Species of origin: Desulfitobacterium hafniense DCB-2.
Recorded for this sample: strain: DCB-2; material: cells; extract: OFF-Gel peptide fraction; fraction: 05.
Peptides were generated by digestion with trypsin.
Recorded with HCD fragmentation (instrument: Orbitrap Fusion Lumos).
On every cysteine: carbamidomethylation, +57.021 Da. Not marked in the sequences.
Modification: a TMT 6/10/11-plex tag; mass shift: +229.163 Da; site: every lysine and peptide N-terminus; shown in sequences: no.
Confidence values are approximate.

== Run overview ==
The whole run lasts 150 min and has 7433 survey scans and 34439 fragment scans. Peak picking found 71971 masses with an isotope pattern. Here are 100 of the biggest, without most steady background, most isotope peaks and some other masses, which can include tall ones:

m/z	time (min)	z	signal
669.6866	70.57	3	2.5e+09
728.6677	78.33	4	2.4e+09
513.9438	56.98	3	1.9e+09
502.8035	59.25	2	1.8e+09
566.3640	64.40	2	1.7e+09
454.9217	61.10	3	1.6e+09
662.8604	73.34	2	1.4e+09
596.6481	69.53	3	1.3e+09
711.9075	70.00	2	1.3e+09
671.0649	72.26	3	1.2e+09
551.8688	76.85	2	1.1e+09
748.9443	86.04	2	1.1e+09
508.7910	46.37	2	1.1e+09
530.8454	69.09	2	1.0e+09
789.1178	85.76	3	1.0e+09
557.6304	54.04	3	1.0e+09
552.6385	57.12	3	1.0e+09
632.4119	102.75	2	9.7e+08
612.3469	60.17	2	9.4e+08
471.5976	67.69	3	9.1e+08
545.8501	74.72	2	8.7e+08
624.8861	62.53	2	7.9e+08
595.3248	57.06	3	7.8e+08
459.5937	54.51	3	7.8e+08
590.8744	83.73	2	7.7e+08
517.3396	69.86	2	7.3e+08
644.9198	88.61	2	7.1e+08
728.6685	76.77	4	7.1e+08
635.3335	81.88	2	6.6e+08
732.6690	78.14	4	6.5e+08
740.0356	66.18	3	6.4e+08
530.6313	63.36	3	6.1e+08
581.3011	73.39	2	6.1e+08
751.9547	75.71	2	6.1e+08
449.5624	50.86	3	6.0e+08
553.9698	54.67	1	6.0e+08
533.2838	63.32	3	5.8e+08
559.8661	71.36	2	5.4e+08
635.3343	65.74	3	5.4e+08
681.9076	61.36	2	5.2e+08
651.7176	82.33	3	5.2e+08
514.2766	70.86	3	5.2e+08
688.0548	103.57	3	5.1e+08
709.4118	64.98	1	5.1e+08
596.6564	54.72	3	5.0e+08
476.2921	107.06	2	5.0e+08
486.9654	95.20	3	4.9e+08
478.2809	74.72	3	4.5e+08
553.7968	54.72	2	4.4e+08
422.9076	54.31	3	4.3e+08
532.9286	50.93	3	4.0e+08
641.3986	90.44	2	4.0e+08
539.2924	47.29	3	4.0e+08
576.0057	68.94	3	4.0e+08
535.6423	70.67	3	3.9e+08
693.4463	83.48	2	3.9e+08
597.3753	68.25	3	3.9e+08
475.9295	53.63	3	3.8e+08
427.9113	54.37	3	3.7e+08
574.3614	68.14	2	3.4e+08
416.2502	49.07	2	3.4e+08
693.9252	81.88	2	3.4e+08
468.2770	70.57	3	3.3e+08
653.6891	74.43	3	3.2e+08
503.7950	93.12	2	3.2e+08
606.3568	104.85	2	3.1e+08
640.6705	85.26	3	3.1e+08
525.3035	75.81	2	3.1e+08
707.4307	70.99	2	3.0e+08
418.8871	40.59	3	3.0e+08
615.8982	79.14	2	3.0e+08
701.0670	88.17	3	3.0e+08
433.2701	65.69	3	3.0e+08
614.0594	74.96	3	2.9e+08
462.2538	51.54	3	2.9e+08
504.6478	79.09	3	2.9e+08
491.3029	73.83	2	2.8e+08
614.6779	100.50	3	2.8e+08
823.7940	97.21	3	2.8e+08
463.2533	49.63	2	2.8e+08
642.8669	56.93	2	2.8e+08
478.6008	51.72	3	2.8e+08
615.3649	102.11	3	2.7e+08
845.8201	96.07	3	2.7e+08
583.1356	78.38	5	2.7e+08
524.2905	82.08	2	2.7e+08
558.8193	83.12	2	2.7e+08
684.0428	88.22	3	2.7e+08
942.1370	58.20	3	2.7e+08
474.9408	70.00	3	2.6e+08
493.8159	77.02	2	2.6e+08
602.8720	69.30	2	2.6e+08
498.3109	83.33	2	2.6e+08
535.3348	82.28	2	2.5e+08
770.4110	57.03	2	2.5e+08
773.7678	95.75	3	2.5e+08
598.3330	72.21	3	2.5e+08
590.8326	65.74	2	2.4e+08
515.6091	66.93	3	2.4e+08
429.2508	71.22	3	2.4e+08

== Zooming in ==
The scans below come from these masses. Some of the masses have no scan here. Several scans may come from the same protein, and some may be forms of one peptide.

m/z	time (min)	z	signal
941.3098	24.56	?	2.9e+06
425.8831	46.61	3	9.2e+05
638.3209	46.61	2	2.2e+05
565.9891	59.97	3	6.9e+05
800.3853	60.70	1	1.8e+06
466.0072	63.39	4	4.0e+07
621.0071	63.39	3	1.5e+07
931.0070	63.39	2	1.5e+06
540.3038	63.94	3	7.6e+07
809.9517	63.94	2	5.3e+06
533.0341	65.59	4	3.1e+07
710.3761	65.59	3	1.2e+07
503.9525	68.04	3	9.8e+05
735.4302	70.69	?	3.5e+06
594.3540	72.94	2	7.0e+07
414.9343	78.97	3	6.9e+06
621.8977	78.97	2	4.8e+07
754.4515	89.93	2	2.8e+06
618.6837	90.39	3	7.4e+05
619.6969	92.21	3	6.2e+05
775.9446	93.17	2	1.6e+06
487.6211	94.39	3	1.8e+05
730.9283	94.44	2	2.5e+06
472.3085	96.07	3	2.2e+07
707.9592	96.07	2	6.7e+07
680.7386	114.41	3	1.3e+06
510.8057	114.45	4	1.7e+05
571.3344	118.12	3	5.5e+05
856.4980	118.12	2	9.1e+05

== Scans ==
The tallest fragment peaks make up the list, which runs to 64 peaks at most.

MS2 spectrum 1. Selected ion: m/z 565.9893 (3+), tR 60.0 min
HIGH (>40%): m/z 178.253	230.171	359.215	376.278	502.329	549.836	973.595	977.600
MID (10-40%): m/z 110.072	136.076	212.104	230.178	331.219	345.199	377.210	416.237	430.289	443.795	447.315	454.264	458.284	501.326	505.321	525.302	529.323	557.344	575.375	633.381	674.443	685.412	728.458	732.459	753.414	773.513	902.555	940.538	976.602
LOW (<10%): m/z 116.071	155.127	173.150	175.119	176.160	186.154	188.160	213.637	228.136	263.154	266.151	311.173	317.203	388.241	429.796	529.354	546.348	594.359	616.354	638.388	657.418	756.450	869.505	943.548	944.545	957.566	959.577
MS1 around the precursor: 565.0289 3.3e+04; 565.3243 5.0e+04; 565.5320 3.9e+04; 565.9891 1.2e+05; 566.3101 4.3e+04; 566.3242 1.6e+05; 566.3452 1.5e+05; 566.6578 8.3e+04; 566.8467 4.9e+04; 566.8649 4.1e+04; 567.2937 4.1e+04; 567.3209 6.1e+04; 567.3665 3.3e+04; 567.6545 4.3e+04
Marked peaks:
ion	m/z
y1	376.278
y2	505.321
y3	633.381
y6	943.548
b1	317.203
b2	454.264
b3	525.302
b3(2+)	263.154
b4	638.388
b5	753.414
b5(2+)	377.210
y3-NH3	616.354
int PNV	311.173
H immonium	110.072
whole tag	230.171
y6 iso1	944.545
Shortlist:
- SHALDPNVQEK [99%]

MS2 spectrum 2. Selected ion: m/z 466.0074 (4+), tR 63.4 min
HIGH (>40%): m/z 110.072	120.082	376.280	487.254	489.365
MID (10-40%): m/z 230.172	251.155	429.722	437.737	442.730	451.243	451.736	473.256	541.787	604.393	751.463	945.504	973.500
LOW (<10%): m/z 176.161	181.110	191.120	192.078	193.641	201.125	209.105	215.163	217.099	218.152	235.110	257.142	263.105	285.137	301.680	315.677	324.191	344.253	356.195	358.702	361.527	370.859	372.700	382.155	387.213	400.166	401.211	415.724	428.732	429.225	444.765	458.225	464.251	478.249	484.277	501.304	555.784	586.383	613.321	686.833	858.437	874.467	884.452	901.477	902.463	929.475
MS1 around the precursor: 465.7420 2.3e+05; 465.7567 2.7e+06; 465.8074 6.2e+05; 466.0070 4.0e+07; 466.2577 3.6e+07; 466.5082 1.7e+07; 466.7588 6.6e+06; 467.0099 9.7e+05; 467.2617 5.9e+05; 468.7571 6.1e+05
Marked peaks:
ion	m/z
y1	376.280
y2	489.365
y3	604.393
y4	751.463
y5(2+)	444.765
b1(2+)	193.641
b2	501.304
b2(2+)	251.155
b3(2+)	315.677
b4(2+)	372.700
b5(2+)	401.211
b6	902.463
b6(2+)	451.736
b7	973.500
b7(2+)	487.254
b8(2+)	555.784
b8(3+)	370.859
b10(2+)	686.833
b10(3+)	458.225
y3-H2O	586.383
b2-NH3	484.277
b3-NH3	613.321
b6-H2O	884.452
b6-H2O(2+)	442.730
b7-H2O(2+)	478.249
a6	874.467
a7	945.504
int AH-CO	181.110
int AH	209.105
int FD-CO	235.110
int HF-CO	257.142
int FD	263.105
int HF	285.137
int HFD	400.166
H immonium	110.072
F immonium	120.082
whole tag	230.172
Shortlist:
- RDENGTAHFDLK [99%]

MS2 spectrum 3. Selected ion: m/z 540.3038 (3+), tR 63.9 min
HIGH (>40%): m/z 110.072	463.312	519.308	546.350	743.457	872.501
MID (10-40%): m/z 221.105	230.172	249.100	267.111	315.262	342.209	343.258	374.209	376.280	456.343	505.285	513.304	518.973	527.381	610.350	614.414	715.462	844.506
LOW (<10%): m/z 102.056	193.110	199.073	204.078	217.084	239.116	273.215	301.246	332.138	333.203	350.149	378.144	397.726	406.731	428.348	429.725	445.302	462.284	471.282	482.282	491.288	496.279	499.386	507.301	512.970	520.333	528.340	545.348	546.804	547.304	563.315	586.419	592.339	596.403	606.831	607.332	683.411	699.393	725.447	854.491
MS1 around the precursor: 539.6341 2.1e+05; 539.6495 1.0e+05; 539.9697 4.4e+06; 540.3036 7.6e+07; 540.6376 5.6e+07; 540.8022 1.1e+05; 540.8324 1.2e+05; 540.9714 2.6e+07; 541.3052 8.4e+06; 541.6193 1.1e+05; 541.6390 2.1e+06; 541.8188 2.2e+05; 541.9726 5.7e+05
Marked peaks:
ion	m/z
y1	376.280
y2	463.312
y3	610.350
y4(2+)	374.209
b1	343.258
b2	456.343
b3	527.381
b4	614.414
b5	743.457
b6	872.501
b7(2+)	505.285
y2-H2O	445.302
y3-CH4SO	546.350
y3-H2O	592.339
y4-CH4SO	683.411
y4-CH4SO(2+)	342.209
y5-H2O(2+)	429.725
b4-H2O	596.403
b5-H2O	725.447
b6-H2O	854.491
b7-H2O(2+)	496.279
a1	315.262
a2	428.348
a3	499.386
a4	586.419
a5	715.462
a6	844.506
precursor-CH4SO(3+)	518.973
int SE-H2O	199.073
int SE	217.084
int EH-CO	239.116
int EH-H2O	249.100
int EH	267.111
E immonium	102.056
H immonium	110.072
whole tag	230.172
Shortlist:
- LLASEEHM[Oxidation]SK [99%]

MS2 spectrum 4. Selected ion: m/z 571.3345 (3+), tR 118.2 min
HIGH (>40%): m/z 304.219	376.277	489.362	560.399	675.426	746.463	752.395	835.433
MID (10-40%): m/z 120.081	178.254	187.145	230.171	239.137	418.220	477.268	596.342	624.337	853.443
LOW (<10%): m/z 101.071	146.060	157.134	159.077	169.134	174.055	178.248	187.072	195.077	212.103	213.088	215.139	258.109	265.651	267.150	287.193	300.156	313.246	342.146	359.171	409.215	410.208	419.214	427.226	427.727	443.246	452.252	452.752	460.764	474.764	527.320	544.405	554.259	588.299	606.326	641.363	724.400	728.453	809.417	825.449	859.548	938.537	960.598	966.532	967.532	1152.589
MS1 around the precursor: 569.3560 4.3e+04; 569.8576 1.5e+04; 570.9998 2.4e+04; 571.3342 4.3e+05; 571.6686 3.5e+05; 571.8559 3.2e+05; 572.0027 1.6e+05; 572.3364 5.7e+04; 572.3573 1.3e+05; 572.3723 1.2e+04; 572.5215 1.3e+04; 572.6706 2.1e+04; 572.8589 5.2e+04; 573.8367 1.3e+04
Marked peaks:
ion	m/z
y1	376.277
y2	489.362
y3	560.399
y4	675.426
y5	746.463
y6	859.548
y7	960.598
b1	287.193
b2	477.268
b3	624.337
b4	752.395
b5	853.443
b6	966.532
b8	1152.589
y5-H2O	728.453
b3-H2O	606.326
b5-H2O	835.433
a3	596.342
a4	724.400
a5	825.449
a6	938.537
int AD-CO	159.077
int AD	187.072
int TI-CO	187.145
int TI	215.139
int ADA	258.109
int IAD	300.156
Q immonium	101.071
F immonium	120.081
whole tag	230.171
Shortlist:
- GW[Trp->Kynurenin]FQTIADALK [90%]

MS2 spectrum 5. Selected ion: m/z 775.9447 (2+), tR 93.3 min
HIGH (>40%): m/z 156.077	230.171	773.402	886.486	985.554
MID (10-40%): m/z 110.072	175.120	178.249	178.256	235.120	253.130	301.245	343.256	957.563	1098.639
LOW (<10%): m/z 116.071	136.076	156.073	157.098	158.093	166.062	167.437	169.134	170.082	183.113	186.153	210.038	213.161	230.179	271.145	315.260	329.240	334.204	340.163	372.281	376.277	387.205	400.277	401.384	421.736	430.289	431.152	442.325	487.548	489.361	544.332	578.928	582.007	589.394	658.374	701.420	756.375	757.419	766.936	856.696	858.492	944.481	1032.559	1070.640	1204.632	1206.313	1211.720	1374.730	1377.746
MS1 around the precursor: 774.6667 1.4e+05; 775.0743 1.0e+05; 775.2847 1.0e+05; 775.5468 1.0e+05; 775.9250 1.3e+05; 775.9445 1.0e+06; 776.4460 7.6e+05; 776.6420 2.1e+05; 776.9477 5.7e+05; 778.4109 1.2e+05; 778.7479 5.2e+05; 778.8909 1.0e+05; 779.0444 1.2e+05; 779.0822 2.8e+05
Marked peaks:
ion	m/z
y1	156.077
y2	253.130
y3	340.163
b1	343.256
b2	430.289
b3	544.332
b4	658.374
b5	773.402
b6	886.486
b7	985.554
b8	1098.639
b9	1211.720
y2-H2O	235.120
b5-NH3	756.375
a1	315.260
a6	858.492
a7	957.563
a8	1070.640
precursor-H2O(2+)	766.936
int IV	213.161
int SNND	431.152
H immonium	110.072
whole tag	230.171
Shortlist:
- LSNNDIVIISPH [99%]

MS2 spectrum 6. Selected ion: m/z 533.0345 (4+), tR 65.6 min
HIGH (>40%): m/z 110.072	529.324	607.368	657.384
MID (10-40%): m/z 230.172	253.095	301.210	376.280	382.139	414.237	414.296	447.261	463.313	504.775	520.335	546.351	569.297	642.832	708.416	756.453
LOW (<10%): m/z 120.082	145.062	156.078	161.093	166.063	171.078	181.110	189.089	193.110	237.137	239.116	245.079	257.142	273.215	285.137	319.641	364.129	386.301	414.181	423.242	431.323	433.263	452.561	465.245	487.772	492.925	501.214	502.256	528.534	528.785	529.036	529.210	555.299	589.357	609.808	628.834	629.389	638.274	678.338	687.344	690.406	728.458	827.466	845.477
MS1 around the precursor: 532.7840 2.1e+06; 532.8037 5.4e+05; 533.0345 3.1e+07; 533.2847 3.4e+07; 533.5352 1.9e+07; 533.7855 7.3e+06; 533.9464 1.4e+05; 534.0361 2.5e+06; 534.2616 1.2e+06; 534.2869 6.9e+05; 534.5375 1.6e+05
Marked peaks:
ion	m/z
y1	376.280
y2	463.313
y3	520.335
y4	607.368
y5	708.416
y6	845.477
y6(2+)	423.242
y10(2+)	687.344
b1	301.210
b2	414.296
b3	529.324
b4	657.384
b5	756.453
b6(2+)	447.261
b7(2+)	504.775
b8(2+)	569.297
b9(2+)	642.832
y4-H2O	589.357
y5-H2O	690.406
y6-H2O	827.466
y6-H2O(2+)	414.237
y7-H2O(2+)	487.772
y9-H2O(2+)	609.808
y10-H2O(2+)	678.338
a1	273.215
a2	386.301
a4	629.389
a5	728.458
precursor-H2O(4+)	528.534
precursor-NH3(4+)	528.785
int SG	145.062
int TS-CO	161.093
int TS-H2O	171.078
int TS	189.089
int VH	237.137
int HT	239.116
int DE	245.079
int HD	253.095
int FH-CO	257.142
int FH	285.137
int HDE-H2O	364.129
int HDE	382.139
int EFH	414.181
int HDEF	529.210
H immonium	110.072
F immonium	120.082
whole tag	230.172
precursor-NH3(4+) iso1	529.036
Shortlist:
- AIDQVHDEFHTSGSK [99%]

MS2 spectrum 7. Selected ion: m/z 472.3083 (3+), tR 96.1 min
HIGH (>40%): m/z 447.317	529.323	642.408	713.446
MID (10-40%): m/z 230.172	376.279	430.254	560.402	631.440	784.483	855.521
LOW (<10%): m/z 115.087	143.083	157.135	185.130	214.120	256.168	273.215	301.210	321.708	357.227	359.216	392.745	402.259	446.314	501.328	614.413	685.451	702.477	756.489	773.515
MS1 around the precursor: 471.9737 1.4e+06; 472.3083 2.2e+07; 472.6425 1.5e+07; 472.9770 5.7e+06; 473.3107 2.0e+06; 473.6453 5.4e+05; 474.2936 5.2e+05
Marked peaks:
ion	m/z
y1	376.279
y2	447.317
y3	560.402
y4	631.440
y5	702.477
y6	773.515
b1	301.210
b2	430.254
b3	529.323
b4	642.408
b5	713.446
b6	784.483
b7	855.521
y4-NH3	614.413
y5-NH3	685.451
y6-NH3	756.489
a1	273.215
a2	402.259
a3	501.328
int AA-CO	115.087
int AA	143.083
int LA-CO	157.135
int LA	185.130
int AAA	214.120
int LAA	256.168
whole tag	230.172
Shortlist:
- AEVLAAAIAK [99%]

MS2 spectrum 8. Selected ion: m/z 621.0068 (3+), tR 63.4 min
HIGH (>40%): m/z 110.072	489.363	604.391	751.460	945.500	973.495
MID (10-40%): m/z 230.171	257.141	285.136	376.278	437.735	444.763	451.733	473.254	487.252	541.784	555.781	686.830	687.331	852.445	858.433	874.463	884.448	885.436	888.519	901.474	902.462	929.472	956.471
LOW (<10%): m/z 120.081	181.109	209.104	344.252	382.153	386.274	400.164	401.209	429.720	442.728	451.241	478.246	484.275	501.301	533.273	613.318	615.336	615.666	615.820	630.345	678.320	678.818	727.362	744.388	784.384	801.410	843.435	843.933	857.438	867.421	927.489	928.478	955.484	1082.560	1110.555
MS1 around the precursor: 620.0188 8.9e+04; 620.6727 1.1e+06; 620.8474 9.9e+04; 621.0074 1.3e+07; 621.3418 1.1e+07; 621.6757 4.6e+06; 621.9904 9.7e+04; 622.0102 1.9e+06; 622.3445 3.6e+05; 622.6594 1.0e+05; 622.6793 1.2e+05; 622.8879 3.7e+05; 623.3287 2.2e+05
The same neutral mass as scan 2, in a different charge state and at about the same time. Recurring here: scan 2's b7(2+), b8(2+), b10(2+), y1, y2, y3, y4 and y5(2+).
Marked peaks:
ion	m/z
y1	376.278
y2	489.363
y3	604.391
y4	751.460
y5	888.519
y5(2+)	444.763
b1	386.274
b2	501.301
b3	630.345
b4	744.388
b5	801.410
b5(2+)	401.209
b6	902.462
b6(2+)	451.733
b7	973.495
b7(2+)	487.252
b8	1110.555
b8(2+)	555.781
b10(2+)	686.830
b2-NH3	484.275
b3-NH3	613.318
b4-NH3	727.362
b5-NH3	784.384
b6-H2O	884.448
b6-NH3	885.436
b6-H2O(2+)	442.728
b7-H2O	955.484
b7-NH3	956.471
b7-H2O(2+)	478.246
b10-NH3(2+)	678.320
a6	874.463
a7	945.500
a8	1082.560
precursor-NH3(3+)	615.336
int AH-CO	181.109
int AH	209.104
int HF-CO	257.141
int HF	285.136
int HFD	400.164
H immonium	110.072
F immonium	120.081
whole tag	230.171
precursor-NH3(3+) iso1	615.666
b10-NH3(2+) iso1	678.818
b10(2+) iso1	687.331
Shortlist:
- RDENGTAHFDLK [99%]

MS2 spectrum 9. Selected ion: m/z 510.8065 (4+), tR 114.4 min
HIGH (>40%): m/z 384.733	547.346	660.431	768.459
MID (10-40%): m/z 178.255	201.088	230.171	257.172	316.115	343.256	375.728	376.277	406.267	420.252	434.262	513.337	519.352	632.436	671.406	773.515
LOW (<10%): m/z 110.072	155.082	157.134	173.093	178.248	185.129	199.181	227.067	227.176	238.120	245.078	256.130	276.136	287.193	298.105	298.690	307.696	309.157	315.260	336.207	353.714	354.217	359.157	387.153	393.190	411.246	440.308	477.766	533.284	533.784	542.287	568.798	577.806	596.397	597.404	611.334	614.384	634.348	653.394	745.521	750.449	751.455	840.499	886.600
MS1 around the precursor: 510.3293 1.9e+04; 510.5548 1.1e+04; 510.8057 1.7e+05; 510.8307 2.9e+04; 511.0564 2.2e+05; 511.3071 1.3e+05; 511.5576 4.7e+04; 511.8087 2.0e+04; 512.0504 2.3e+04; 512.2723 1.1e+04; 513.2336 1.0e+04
Marked peaks:
ion	m/z
y1	376.277
y2	513.337
y2(2+)	257.172
y3	614.384
y3(2+)	307.696
y4	671.406
y4(2+)	336.207
y5	768.459
y5(2+)	384.733
y6(2+)	420.252
y7(2+)	477.766
y8(2+)	542.287
y9(2+)	577.806
y10(2+)	634.348
b1	287.193
b2	434.262
b3	547.346
b4	660.431
b5	773.515
b6	886.600
y3-H2O(2+)	298.690
y4-H2O	653.394
y5-H2O	750.449
y5-H2O(2+)	375.728
y6-H2O(2+)	411.246
y8-H2O(2+)	533.284
y9-H2O(2+)	568.798
a2	406.267
a3	519.352
a4	632.436
a5	745.521
int PG	155.082
int LA-CO	157.134
int AE-CO	173.093
int LA	185.129
int LL-CO	199.181
int AE	201.088
int ED-H2O	227.067
int LL	227.176
int PGT-H2O	238.120
int ED	245.078
int PGT	256.130
int AED-H2O	298.105
int AED	316.115
int AEDA	387.153
int PGTH	393.190
H immonium	110.072
whole tag	230.171
Shortlist:
- GFLLILAEDAPGTHK [99%]

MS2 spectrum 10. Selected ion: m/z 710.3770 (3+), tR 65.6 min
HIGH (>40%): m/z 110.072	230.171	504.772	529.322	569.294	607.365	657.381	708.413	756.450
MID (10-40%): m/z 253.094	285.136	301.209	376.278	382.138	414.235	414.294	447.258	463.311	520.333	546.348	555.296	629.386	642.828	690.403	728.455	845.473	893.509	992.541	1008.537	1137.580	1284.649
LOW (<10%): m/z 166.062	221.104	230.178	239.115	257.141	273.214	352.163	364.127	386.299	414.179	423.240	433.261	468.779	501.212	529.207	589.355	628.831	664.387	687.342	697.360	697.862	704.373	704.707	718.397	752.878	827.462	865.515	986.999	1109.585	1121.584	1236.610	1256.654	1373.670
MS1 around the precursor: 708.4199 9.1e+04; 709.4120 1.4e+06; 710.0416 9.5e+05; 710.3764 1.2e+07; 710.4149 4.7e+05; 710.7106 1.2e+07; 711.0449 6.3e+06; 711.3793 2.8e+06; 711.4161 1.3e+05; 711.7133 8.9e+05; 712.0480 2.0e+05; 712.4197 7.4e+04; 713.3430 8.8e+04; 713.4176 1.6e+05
The same neutral mass as scan 6, at another charge and at about the same time. Shared peaks include that scan's y1, y2, y3, y4, y5, y6, y6(2+) and y10(2+).
Marked peaks:
ion	m/z
y1	376.278
y2	463.311
y3	520.333
y4	607.365
y5	708.413
y6	845.473
y6(2+)	423.240
y7	992.541
y8	1121.584
y9	1236.610
y10	1373.670
y10(2+)	687.342
b1	301.209
b2	414.294
b3	529.322
b4	657.381
b5	756.450
b6	893.509
b6(2+)	447.258
b7	1008.537
b7(2+)	504.772
b8	1137.580
b8(2+)	569.294
b9	1284.649
b9(2+)	642.828
y4-H2O	589.355
y5-H2O	690.403
y6-H2O	827.462
y6-H2O(2+)	414.235
b11-H2O(2+)	752.878
a1	273.214
a2	386.299
a4	629.386
a5	728.455
a6	865.515
a8	1109.585
a9	1256.654
precursor-H2O(3+)	704.373
precursor-NH3(3+)	704.707
int HT-H2O	221.104
int HT	239.115
int HD	253.094
int FH-CO	257.141
int FH	285.136
int VHD	352.163
int HDE-H2O	364.127
int HDE	382.138
int EFH	414.179
int HDEF	529.207
H immonium	110.072
whole tag	230.171
Shortlist:
- AIDQVHDEFHTSGSK [99%]

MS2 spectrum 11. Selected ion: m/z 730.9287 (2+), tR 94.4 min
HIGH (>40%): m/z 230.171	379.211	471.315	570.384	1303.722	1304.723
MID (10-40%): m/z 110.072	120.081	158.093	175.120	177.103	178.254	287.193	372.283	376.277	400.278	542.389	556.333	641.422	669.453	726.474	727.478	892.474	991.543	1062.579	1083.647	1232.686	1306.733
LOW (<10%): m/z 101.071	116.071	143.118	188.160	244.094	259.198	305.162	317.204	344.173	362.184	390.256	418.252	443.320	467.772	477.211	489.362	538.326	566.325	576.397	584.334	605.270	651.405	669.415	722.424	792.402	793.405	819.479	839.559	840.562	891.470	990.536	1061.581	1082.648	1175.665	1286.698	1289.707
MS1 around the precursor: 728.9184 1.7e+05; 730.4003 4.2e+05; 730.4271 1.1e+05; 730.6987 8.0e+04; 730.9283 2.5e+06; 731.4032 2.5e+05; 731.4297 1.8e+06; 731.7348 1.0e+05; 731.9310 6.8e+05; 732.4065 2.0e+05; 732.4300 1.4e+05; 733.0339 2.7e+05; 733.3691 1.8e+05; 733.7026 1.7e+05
Marked peaks:
ion	m/z
y1	175.120
y3	379.211
y7	792.402
y8	891.470
y9	990.536
y10	1061.581
b1	287.193
b2	400.278
b3	471.315
b4	570.384
b5	669.453
b6	726.474
b7	839.559
b9	1082.648
y1-NH3	158.093
y2-NH3	305.162
y3-NH3	362.184
y4-NH3	477.211
y5-NH3	605.270
a1	259.198
a2	372.283
a3	443.320
a4	542.389
int QD	244.094
Q immonium	101.071
F immonium	120.081
whole tag	230.171
b7 iso1	840.562
Shortlist:
- GIAVVGIQDGFR [99%]

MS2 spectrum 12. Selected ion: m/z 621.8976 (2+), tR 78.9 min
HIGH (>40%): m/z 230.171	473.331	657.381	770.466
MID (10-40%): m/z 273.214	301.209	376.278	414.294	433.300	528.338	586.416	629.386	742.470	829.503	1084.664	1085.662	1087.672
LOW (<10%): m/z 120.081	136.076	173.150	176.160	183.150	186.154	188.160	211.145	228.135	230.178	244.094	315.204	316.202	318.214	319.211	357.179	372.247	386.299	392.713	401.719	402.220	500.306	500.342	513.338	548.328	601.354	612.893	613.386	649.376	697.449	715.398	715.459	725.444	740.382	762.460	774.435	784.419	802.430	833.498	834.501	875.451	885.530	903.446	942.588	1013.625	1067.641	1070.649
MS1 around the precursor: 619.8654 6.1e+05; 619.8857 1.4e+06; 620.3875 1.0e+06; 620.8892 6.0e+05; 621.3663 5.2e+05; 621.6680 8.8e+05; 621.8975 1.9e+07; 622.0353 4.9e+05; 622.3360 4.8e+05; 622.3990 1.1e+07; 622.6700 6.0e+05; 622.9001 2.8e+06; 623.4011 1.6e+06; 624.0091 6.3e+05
Marked peaks:
ion	m/z
y1	376.278
y2	473.331
y3	586.416
y4	715.459
y5	829.503
y6	942.588
b1	301.209
b2	414.294
b3	528.338
b4	657.381
b5	770.466
y4-H2O	697.449
a1	273.214
a2	386.299
a3	500.342
a4	629.386
a5	742.470
precursor-H2O(2+)	612.893
precursor-NH3(2+)	613.386
int LP-CO	183.150
int LP	211.145
int LN	228.135
int NE	244.094
int LNE	357.179
whole tag	230.171
Shortlist:
- ALNELPK [99%]

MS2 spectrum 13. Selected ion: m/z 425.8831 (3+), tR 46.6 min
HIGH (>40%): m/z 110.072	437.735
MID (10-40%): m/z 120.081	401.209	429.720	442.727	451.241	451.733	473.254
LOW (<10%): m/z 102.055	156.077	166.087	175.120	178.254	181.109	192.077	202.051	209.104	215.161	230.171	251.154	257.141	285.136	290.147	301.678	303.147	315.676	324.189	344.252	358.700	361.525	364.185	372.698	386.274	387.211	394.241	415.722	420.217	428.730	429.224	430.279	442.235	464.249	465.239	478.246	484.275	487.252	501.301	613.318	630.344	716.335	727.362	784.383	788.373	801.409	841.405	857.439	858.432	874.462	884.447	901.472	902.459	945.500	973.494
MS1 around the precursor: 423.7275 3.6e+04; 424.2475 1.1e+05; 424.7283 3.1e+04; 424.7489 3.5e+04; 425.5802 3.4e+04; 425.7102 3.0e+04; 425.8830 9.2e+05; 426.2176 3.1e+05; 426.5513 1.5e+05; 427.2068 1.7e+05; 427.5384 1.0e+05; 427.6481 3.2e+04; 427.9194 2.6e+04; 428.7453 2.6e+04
Against scan 8, this peptide measures about 585.37 Da lighter. Recurring here: scan 8's b2, b3, b5, b5(2+), b6, b6(2+), b7 and b7(2+). Moved by the same mass: scan 8's y4 to 166.087 (y1 here), y5 to 303.147 (y2 here).
Marked peaks:
ion	m/z
y1	166.087
y2	303.147
b1	386.274
b2	501.301
b2(2+)	251.154
b3	630.344
b3(2+)	315.676
b4(2+)	372.698
b5	801.409
b5(2+)	401.209
b6	902.459
b6(2+)	451.733
b7	973.494
b7(2+)	487.252
y2-H2O	285.136
b2-NH3	484.275
b3-NH3	613.318
b4-NH3	727.362
b4-NH3(2+)	364.185
b5-NH3	784.383
b6-H2O	884.447
b6-H2O(2+)	442.727
b7-H2O(2+)	478.246
a6	874.462
a7	945.500
int AH-CO	181.109
int AH	209.104
E immonium	102.055
H immonium	110.072
F immonium	120.081
whole tag	230.171
Shortlist:
- RDENGTAHF [99%]

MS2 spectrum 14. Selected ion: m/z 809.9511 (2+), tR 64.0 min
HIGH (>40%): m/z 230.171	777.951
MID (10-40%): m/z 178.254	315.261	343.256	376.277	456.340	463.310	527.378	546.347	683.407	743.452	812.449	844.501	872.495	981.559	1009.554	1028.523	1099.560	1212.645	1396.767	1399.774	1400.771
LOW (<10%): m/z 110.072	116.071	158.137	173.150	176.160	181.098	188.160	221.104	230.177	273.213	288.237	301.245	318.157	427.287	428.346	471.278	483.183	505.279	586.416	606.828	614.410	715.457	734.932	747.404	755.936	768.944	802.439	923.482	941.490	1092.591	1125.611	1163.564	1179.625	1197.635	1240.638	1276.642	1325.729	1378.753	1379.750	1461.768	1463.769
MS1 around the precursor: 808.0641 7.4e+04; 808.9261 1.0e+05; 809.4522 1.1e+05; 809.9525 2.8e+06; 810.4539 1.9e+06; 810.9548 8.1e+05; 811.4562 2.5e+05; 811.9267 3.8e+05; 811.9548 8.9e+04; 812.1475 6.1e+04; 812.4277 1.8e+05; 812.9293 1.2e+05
Same neutral mass as scan 3, at another charge and at about the same time. Recurring here: scan 3's b2, b3, b4, b5, b6, b7(2+), y1 and y2.
Marked peaks:
ion	m/z
y1	376.277
y2	463.310
y4	747.404
y8	1163.564
y9	1276.642
b1	343.256
b2	456.340
b3	527.378
b4	614.410
b5	743.452
b6	872.495
b7	1009.554
b7(2+)	505.279
y3-CH4SO	546.347
y4-CH4SO	683.407
y5-CH4SO	812.449
y6-CH4SO	941.490
y7-CH4SO	1028.523
y8-CH4SO	1099.560
y9-CH4SO	1212.645
b8-CH4SO	1092.591
b9-CH4SO	1179.625
a1	315.261
a2	428.346
a4	586.416
a5	715.457
a6	844.501
a7	981.559
precursor-CH4SO(2+)	777.951
int SEEH	483.183
H immonium	110.072
whole tag	230.171
Shortlist:
- LLASEEHM[Oxidation]SK [99%]

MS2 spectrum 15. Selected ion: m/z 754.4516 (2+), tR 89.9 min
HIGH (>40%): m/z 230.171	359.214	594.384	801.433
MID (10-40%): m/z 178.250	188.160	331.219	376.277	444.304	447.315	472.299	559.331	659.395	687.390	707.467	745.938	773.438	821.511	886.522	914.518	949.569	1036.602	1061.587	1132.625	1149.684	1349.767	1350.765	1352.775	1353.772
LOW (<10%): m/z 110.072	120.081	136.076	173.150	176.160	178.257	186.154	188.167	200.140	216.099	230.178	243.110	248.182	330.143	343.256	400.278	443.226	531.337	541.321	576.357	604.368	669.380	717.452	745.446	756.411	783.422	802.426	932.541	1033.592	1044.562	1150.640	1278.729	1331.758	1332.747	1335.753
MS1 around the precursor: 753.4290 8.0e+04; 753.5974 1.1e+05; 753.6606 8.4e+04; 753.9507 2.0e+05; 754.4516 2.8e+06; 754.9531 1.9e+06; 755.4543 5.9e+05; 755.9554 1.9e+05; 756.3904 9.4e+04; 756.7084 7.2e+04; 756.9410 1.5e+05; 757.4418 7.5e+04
Marked peaks:
ion	m/z
y1	376.277
y2	447.315
y3	594.384
y4	707.467
y5	821.511
y6	949.569
y7	1036.602
y8	1149.684
b1	359.214
b2	472.299
b3	559.331
b4	687.390
b5	801.433
b6	914.518
b7	1061.587
b8	1132.625
y6-NH3	932.541
b3-H2O	541.321
b4-H2O	669.380
b5-H2O	783.422
b7-NH3	1044.562
a1	331.219
a2	444.304
a3	531.337
a4	659.395
a5	773.438
a6	886.522
a7	1033.592
precursor-H2O(2+)	745.446
precursor-NH3(2+)	745.938
int SQ	216.099
int QN	243.110
int SQN	330.143
int LSQN	443.226
F immonium	120.081
whole tag	230.171
Shortlist:
- ELSQNIFAK [99%]

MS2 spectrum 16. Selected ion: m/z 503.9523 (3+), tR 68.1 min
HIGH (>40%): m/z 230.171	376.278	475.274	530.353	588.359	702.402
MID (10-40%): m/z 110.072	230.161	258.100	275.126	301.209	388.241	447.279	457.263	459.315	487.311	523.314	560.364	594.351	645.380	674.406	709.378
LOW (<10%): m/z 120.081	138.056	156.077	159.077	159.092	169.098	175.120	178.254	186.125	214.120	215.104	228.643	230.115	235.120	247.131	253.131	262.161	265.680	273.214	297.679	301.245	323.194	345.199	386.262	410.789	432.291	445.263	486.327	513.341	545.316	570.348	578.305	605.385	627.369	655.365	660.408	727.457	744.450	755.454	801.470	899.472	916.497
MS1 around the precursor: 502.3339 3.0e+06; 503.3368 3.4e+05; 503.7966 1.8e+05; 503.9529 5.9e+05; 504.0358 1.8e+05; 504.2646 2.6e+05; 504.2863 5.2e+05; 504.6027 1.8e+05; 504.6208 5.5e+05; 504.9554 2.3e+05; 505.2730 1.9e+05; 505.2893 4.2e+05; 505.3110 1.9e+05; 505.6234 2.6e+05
Marked peaks:
ion	m/z
y1	376.278
y2	523.314
y2(2+)	262.161
y3	594.351
y3(2+)	297.679
y4	709.378
b1	301.209
b2	388.241
b3	475.274
b4	588.359
b5	702.402
b6	801.470
b7	916.497
y2-CH4SO	459.315
y2-CH4SO(2+)	230.161
y3-CH4SO	530.353
y3-CH4SO(2+)	265.680
y4-CH4SO	645.380
y5-CH4SO	744.450
b3-H2O	457.263
b4-H2O	570.348
b7-NH3	899.472
a1	273.214
a3	447.279
a4	560.364
a5	674.406
int NV-CO	186.125
int NV	214.120
int VD	215.104
whole tag	230.171
Shortlist:
- ASSINVDAM[Oxidation]K [99%]

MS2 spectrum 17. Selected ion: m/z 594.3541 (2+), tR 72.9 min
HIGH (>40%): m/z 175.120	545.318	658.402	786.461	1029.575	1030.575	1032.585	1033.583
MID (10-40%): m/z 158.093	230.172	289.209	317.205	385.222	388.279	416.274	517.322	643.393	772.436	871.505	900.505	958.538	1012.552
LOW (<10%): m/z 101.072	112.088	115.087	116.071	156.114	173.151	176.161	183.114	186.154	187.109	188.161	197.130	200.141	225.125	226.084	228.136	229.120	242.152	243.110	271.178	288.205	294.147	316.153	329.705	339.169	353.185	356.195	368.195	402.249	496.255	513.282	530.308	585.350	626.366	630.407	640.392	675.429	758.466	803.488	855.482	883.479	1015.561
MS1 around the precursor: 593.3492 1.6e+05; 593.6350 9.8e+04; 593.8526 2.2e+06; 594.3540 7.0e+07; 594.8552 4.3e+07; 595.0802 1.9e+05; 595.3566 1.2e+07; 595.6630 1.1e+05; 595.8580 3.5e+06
Marked peaks:
ion	m/z
y1	175.120
y2	288.205
y3	402.249
y4	530.308
y5	643.393
y6	772.436
y7	871.505
b1	317.205
b2	416.274
b3	545.318
b4	658.402
b5	786.461
b6	900.505
y1-NH3	158.093
y2-NH3	271.178
y3-NH3	385.222
y4-NH3	513.282
y5-NH3	626.366
b4-H2O	640.392
b6-NH3	883.479
a1	289.209
a2	388.279
a3	517.322
a4	630.407
a5	758.466
precursor-H2O(2+)	585.350
int NL-CO	200.141
int NL	228.136
int VE	229.120
int LQ	242.152
int QN	243.110
int LQN	356.195
Q immonium	101.072
R-NH3 immonium	112.088
whole tag	230.172
Shortlist:
- SVELQNLR [99%]

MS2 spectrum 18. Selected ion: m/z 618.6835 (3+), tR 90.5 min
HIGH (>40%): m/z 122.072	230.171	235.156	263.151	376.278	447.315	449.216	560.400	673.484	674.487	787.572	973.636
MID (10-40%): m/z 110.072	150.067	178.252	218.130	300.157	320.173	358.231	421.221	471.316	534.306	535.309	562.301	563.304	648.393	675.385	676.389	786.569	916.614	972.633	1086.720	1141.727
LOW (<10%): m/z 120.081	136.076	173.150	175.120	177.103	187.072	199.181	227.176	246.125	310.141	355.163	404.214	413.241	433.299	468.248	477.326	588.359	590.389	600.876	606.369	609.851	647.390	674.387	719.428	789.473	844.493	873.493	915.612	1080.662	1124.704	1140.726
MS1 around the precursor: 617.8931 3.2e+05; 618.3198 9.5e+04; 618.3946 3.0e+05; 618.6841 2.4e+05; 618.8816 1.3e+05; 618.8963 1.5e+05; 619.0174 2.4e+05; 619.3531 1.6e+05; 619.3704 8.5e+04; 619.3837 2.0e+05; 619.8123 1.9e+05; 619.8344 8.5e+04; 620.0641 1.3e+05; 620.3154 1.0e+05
Marked peaks: no ion series assigned
Shortlist: no confident match

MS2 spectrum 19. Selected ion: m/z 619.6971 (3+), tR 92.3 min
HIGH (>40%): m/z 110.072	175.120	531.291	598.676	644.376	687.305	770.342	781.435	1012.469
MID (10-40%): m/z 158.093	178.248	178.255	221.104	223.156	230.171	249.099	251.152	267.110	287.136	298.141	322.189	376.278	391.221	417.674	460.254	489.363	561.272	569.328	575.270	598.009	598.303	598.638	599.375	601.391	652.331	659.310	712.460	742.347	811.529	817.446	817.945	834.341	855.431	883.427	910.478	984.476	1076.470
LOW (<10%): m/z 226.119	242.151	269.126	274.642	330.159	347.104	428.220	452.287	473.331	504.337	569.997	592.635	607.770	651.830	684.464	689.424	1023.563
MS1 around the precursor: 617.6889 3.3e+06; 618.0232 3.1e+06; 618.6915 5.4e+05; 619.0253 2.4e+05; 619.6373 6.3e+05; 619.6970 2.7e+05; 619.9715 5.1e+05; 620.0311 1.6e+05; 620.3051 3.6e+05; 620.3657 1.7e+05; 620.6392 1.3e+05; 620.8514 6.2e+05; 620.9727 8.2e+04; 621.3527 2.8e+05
Marked peaks:
ion	m/z
y1	376.278
y2	504.337
y3	601.391
b5	599.375
b6	712.460
b7	811.529
a6	684.464
whole tag	230.171
Shortlist:
- GAALGIVVCADPQK [90%]

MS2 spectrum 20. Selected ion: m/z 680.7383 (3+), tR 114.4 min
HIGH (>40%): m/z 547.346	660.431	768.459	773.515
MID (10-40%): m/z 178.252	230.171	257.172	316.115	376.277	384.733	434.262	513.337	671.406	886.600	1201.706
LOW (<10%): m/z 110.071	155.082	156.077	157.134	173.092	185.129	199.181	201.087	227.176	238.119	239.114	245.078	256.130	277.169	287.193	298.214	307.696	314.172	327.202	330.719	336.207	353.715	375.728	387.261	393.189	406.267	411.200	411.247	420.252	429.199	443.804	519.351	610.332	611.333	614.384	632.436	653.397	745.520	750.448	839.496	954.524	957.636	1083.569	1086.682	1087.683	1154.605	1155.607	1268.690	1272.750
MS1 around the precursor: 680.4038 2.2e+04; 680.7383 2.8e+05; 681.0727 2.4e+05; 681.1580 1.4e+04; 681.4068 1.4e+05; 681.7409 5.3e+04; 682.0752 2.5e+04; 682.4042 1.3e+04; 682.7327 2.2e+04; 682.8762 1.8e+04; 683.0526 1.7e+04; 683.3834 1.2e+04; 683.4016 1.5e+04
The same neutral mass as scan 9, in a different charge state and at about the same time. The peaks in common include that scan's y2(2+), y3, y3(2+), y4, y4(2+), y5, y5(2+) and y6(2+).
Marked peaks:
ion	m/z
y1	376.277
y2	513.337
y2(2+)	257.172
y3	614.384
y3(2+)	307.696
y4	671.406
y4(2+)	336.207
y5	768.459
y5(2+)	384.733
y6	839.496
y6(2+)	420.252
y7	954.524
y8	1083.569
y9	1154.605
b1	287.193
b2	434.262
b3	547.346
b4	660.431
b5	773.515
b6	886.600
b7	957.636
b8	1086.682
b9	1201.706
b10	1272.750
y4-H2O	653.397
y4-H2O(2+)	327.202
y5-H2O	750.448
y5-H2O(2+)	375.728
y6-H2O(2+)	411.247
a2	406.267
a3	519.351
a4	632.436
a5	745.520
int PG	155.082
int LA-CO	157.134
int AE-CO	173.092
int LA	185.129
int LL-CO	199.181
int AE	201.087
int LL	227.176
int PGT-H2O	238.119
int TH	239.114
int ED	245.078
int PGT	256.130
int ILA	298.214
int LAE	314.172
int AED	316.115
int PGTH	393.189
int LAED	429.199
H immonium	110.071
whole tag	230.171
b8 iso1	1087.683
y9 iso1	1155.607
Shortlist:
- GFLLILAEDAPGTHK [99%]

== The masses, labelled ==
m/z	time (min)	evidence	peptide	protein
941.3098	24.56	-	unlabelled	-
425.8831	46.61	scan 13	RDENGTAHF	DUF177 domain-containing protein (B8FRT1)
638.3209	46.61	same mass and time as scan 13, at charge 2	RDENGTAHF	DUF177 domain-containing protein (B8FRT1)
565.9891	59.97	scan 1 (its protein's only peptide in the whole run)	SHALDPNVQEK	4Fe-4S ferredoxin iron-sulfur binding domain protein (B8FTD4) (rests on one peptide)
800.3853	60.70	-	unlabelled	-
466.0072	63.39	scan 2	RDENGTAHFDLK	DUF177 domain-containing protein (B8FRT1)
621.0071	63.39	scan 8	RDENGTAHFDLK	DUF177 domain-containing protein (B8FRT1)
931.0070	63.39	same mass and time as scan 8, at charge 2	RDENGTAHFDLK	DUF177 domain-containing protein (B8FRT1)
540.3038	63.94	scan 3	LLASEEHM[Oxidation]SK	Methyl-accepting chemotaxis sensory transducer (B8FSK0)
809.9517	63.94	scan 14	LLASEEHM[Oxidation]SK	Methyl-accepting chemotaxis sensory transducer (B8FSK0)
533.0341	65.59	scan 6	AIDQVHDEFHTSGSK	Methyl-accepting chemotaxis sensory transducer (B8FSK0)
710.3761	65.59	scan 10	AIDQVHDEFHTSGSK	Methyl-accepting chemotaxis sensory transducer (B8FSK0)
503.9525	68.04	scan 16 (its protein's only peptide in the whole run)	ASSINVDAM[Oxidation]K	Inner-membrane translocator (B8FR71) (rests on one peptide)
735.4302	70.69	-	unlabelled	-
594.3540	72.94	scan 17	SVELQNLR	DSY1594
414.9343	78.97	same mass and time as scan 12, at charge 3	ALNELPK	nuoH
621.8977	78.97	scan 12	ALNELPK	nuoH
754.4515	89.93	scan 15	ELSQNIFAK	Methyl-accepting chemotaxis sensory transducer (B8FSK0)
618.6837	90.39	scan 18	unlabelled	-
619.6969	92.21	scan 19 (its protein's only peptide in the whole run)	GAALGIVVCADPQK	Nitroreductase (B8G126) (rests on one peptide)
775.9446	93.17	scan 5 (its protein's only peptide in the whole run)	LSNNDIVIISPH	Helicase (B8FR88) (rests on one peptide)
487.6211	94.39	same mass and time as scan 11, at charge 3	GIAVVGIQDGFR	pfkA
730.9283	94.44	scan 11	GIAVVGIQDGFR	pfkA
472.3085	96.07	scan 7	AEVLAAAIAK	DSY1594
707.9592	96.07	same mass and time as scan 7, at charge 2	AEVLAAAIAK	DSY1594
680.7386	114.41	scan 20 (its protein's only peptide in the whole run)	GFLLILAEDAPGTHK	Ribosomal protein L7Ae/L30e/S12e/Gadd45 (B8FR07) (rests on one peptide)
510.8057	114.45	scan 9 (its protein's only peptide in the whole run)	GFLLILAEDAPGTHK	Ribosomal protein L7Ae/L30e/S12e/Gadd45 (B8FR07) (rests on one peptide)
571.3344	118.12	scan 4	GW[Trp->Kynurenin]FQTIADALK	nuoH
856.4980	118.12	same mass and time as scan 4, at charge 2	GW[Trp->Kynurenin]FQTIADALK	nuoH

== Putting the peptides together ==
- Scans 2, 8 and 13: 2 peptides of DUF177 domain-containing protein (Dhaf_3825, B8FRT1). These scans cover residues 10-21 of its 169 residues.
- Scans 3, 6, 10, 14 and 15: 3 peptides of Methyl-accepting chemotaxis sensory transducer (Dhaf_2177, B8FSK0). These scans cover residues 48-57, 424-438 and 460-468 of its 493 residues.
- Scans 4 and 12: 2 peptides of NADH-quinone oxidoreductase subunit H (nuoH, Q24UB9). These scans cover residues 6-12 and 77-87 of its 351 residues.
- Scans 7 and 17: 2 peptides of UPF0342 protein DSY1594 (DSY1594, Q24X59). These scans cover residues 9-26 of its 131 residues.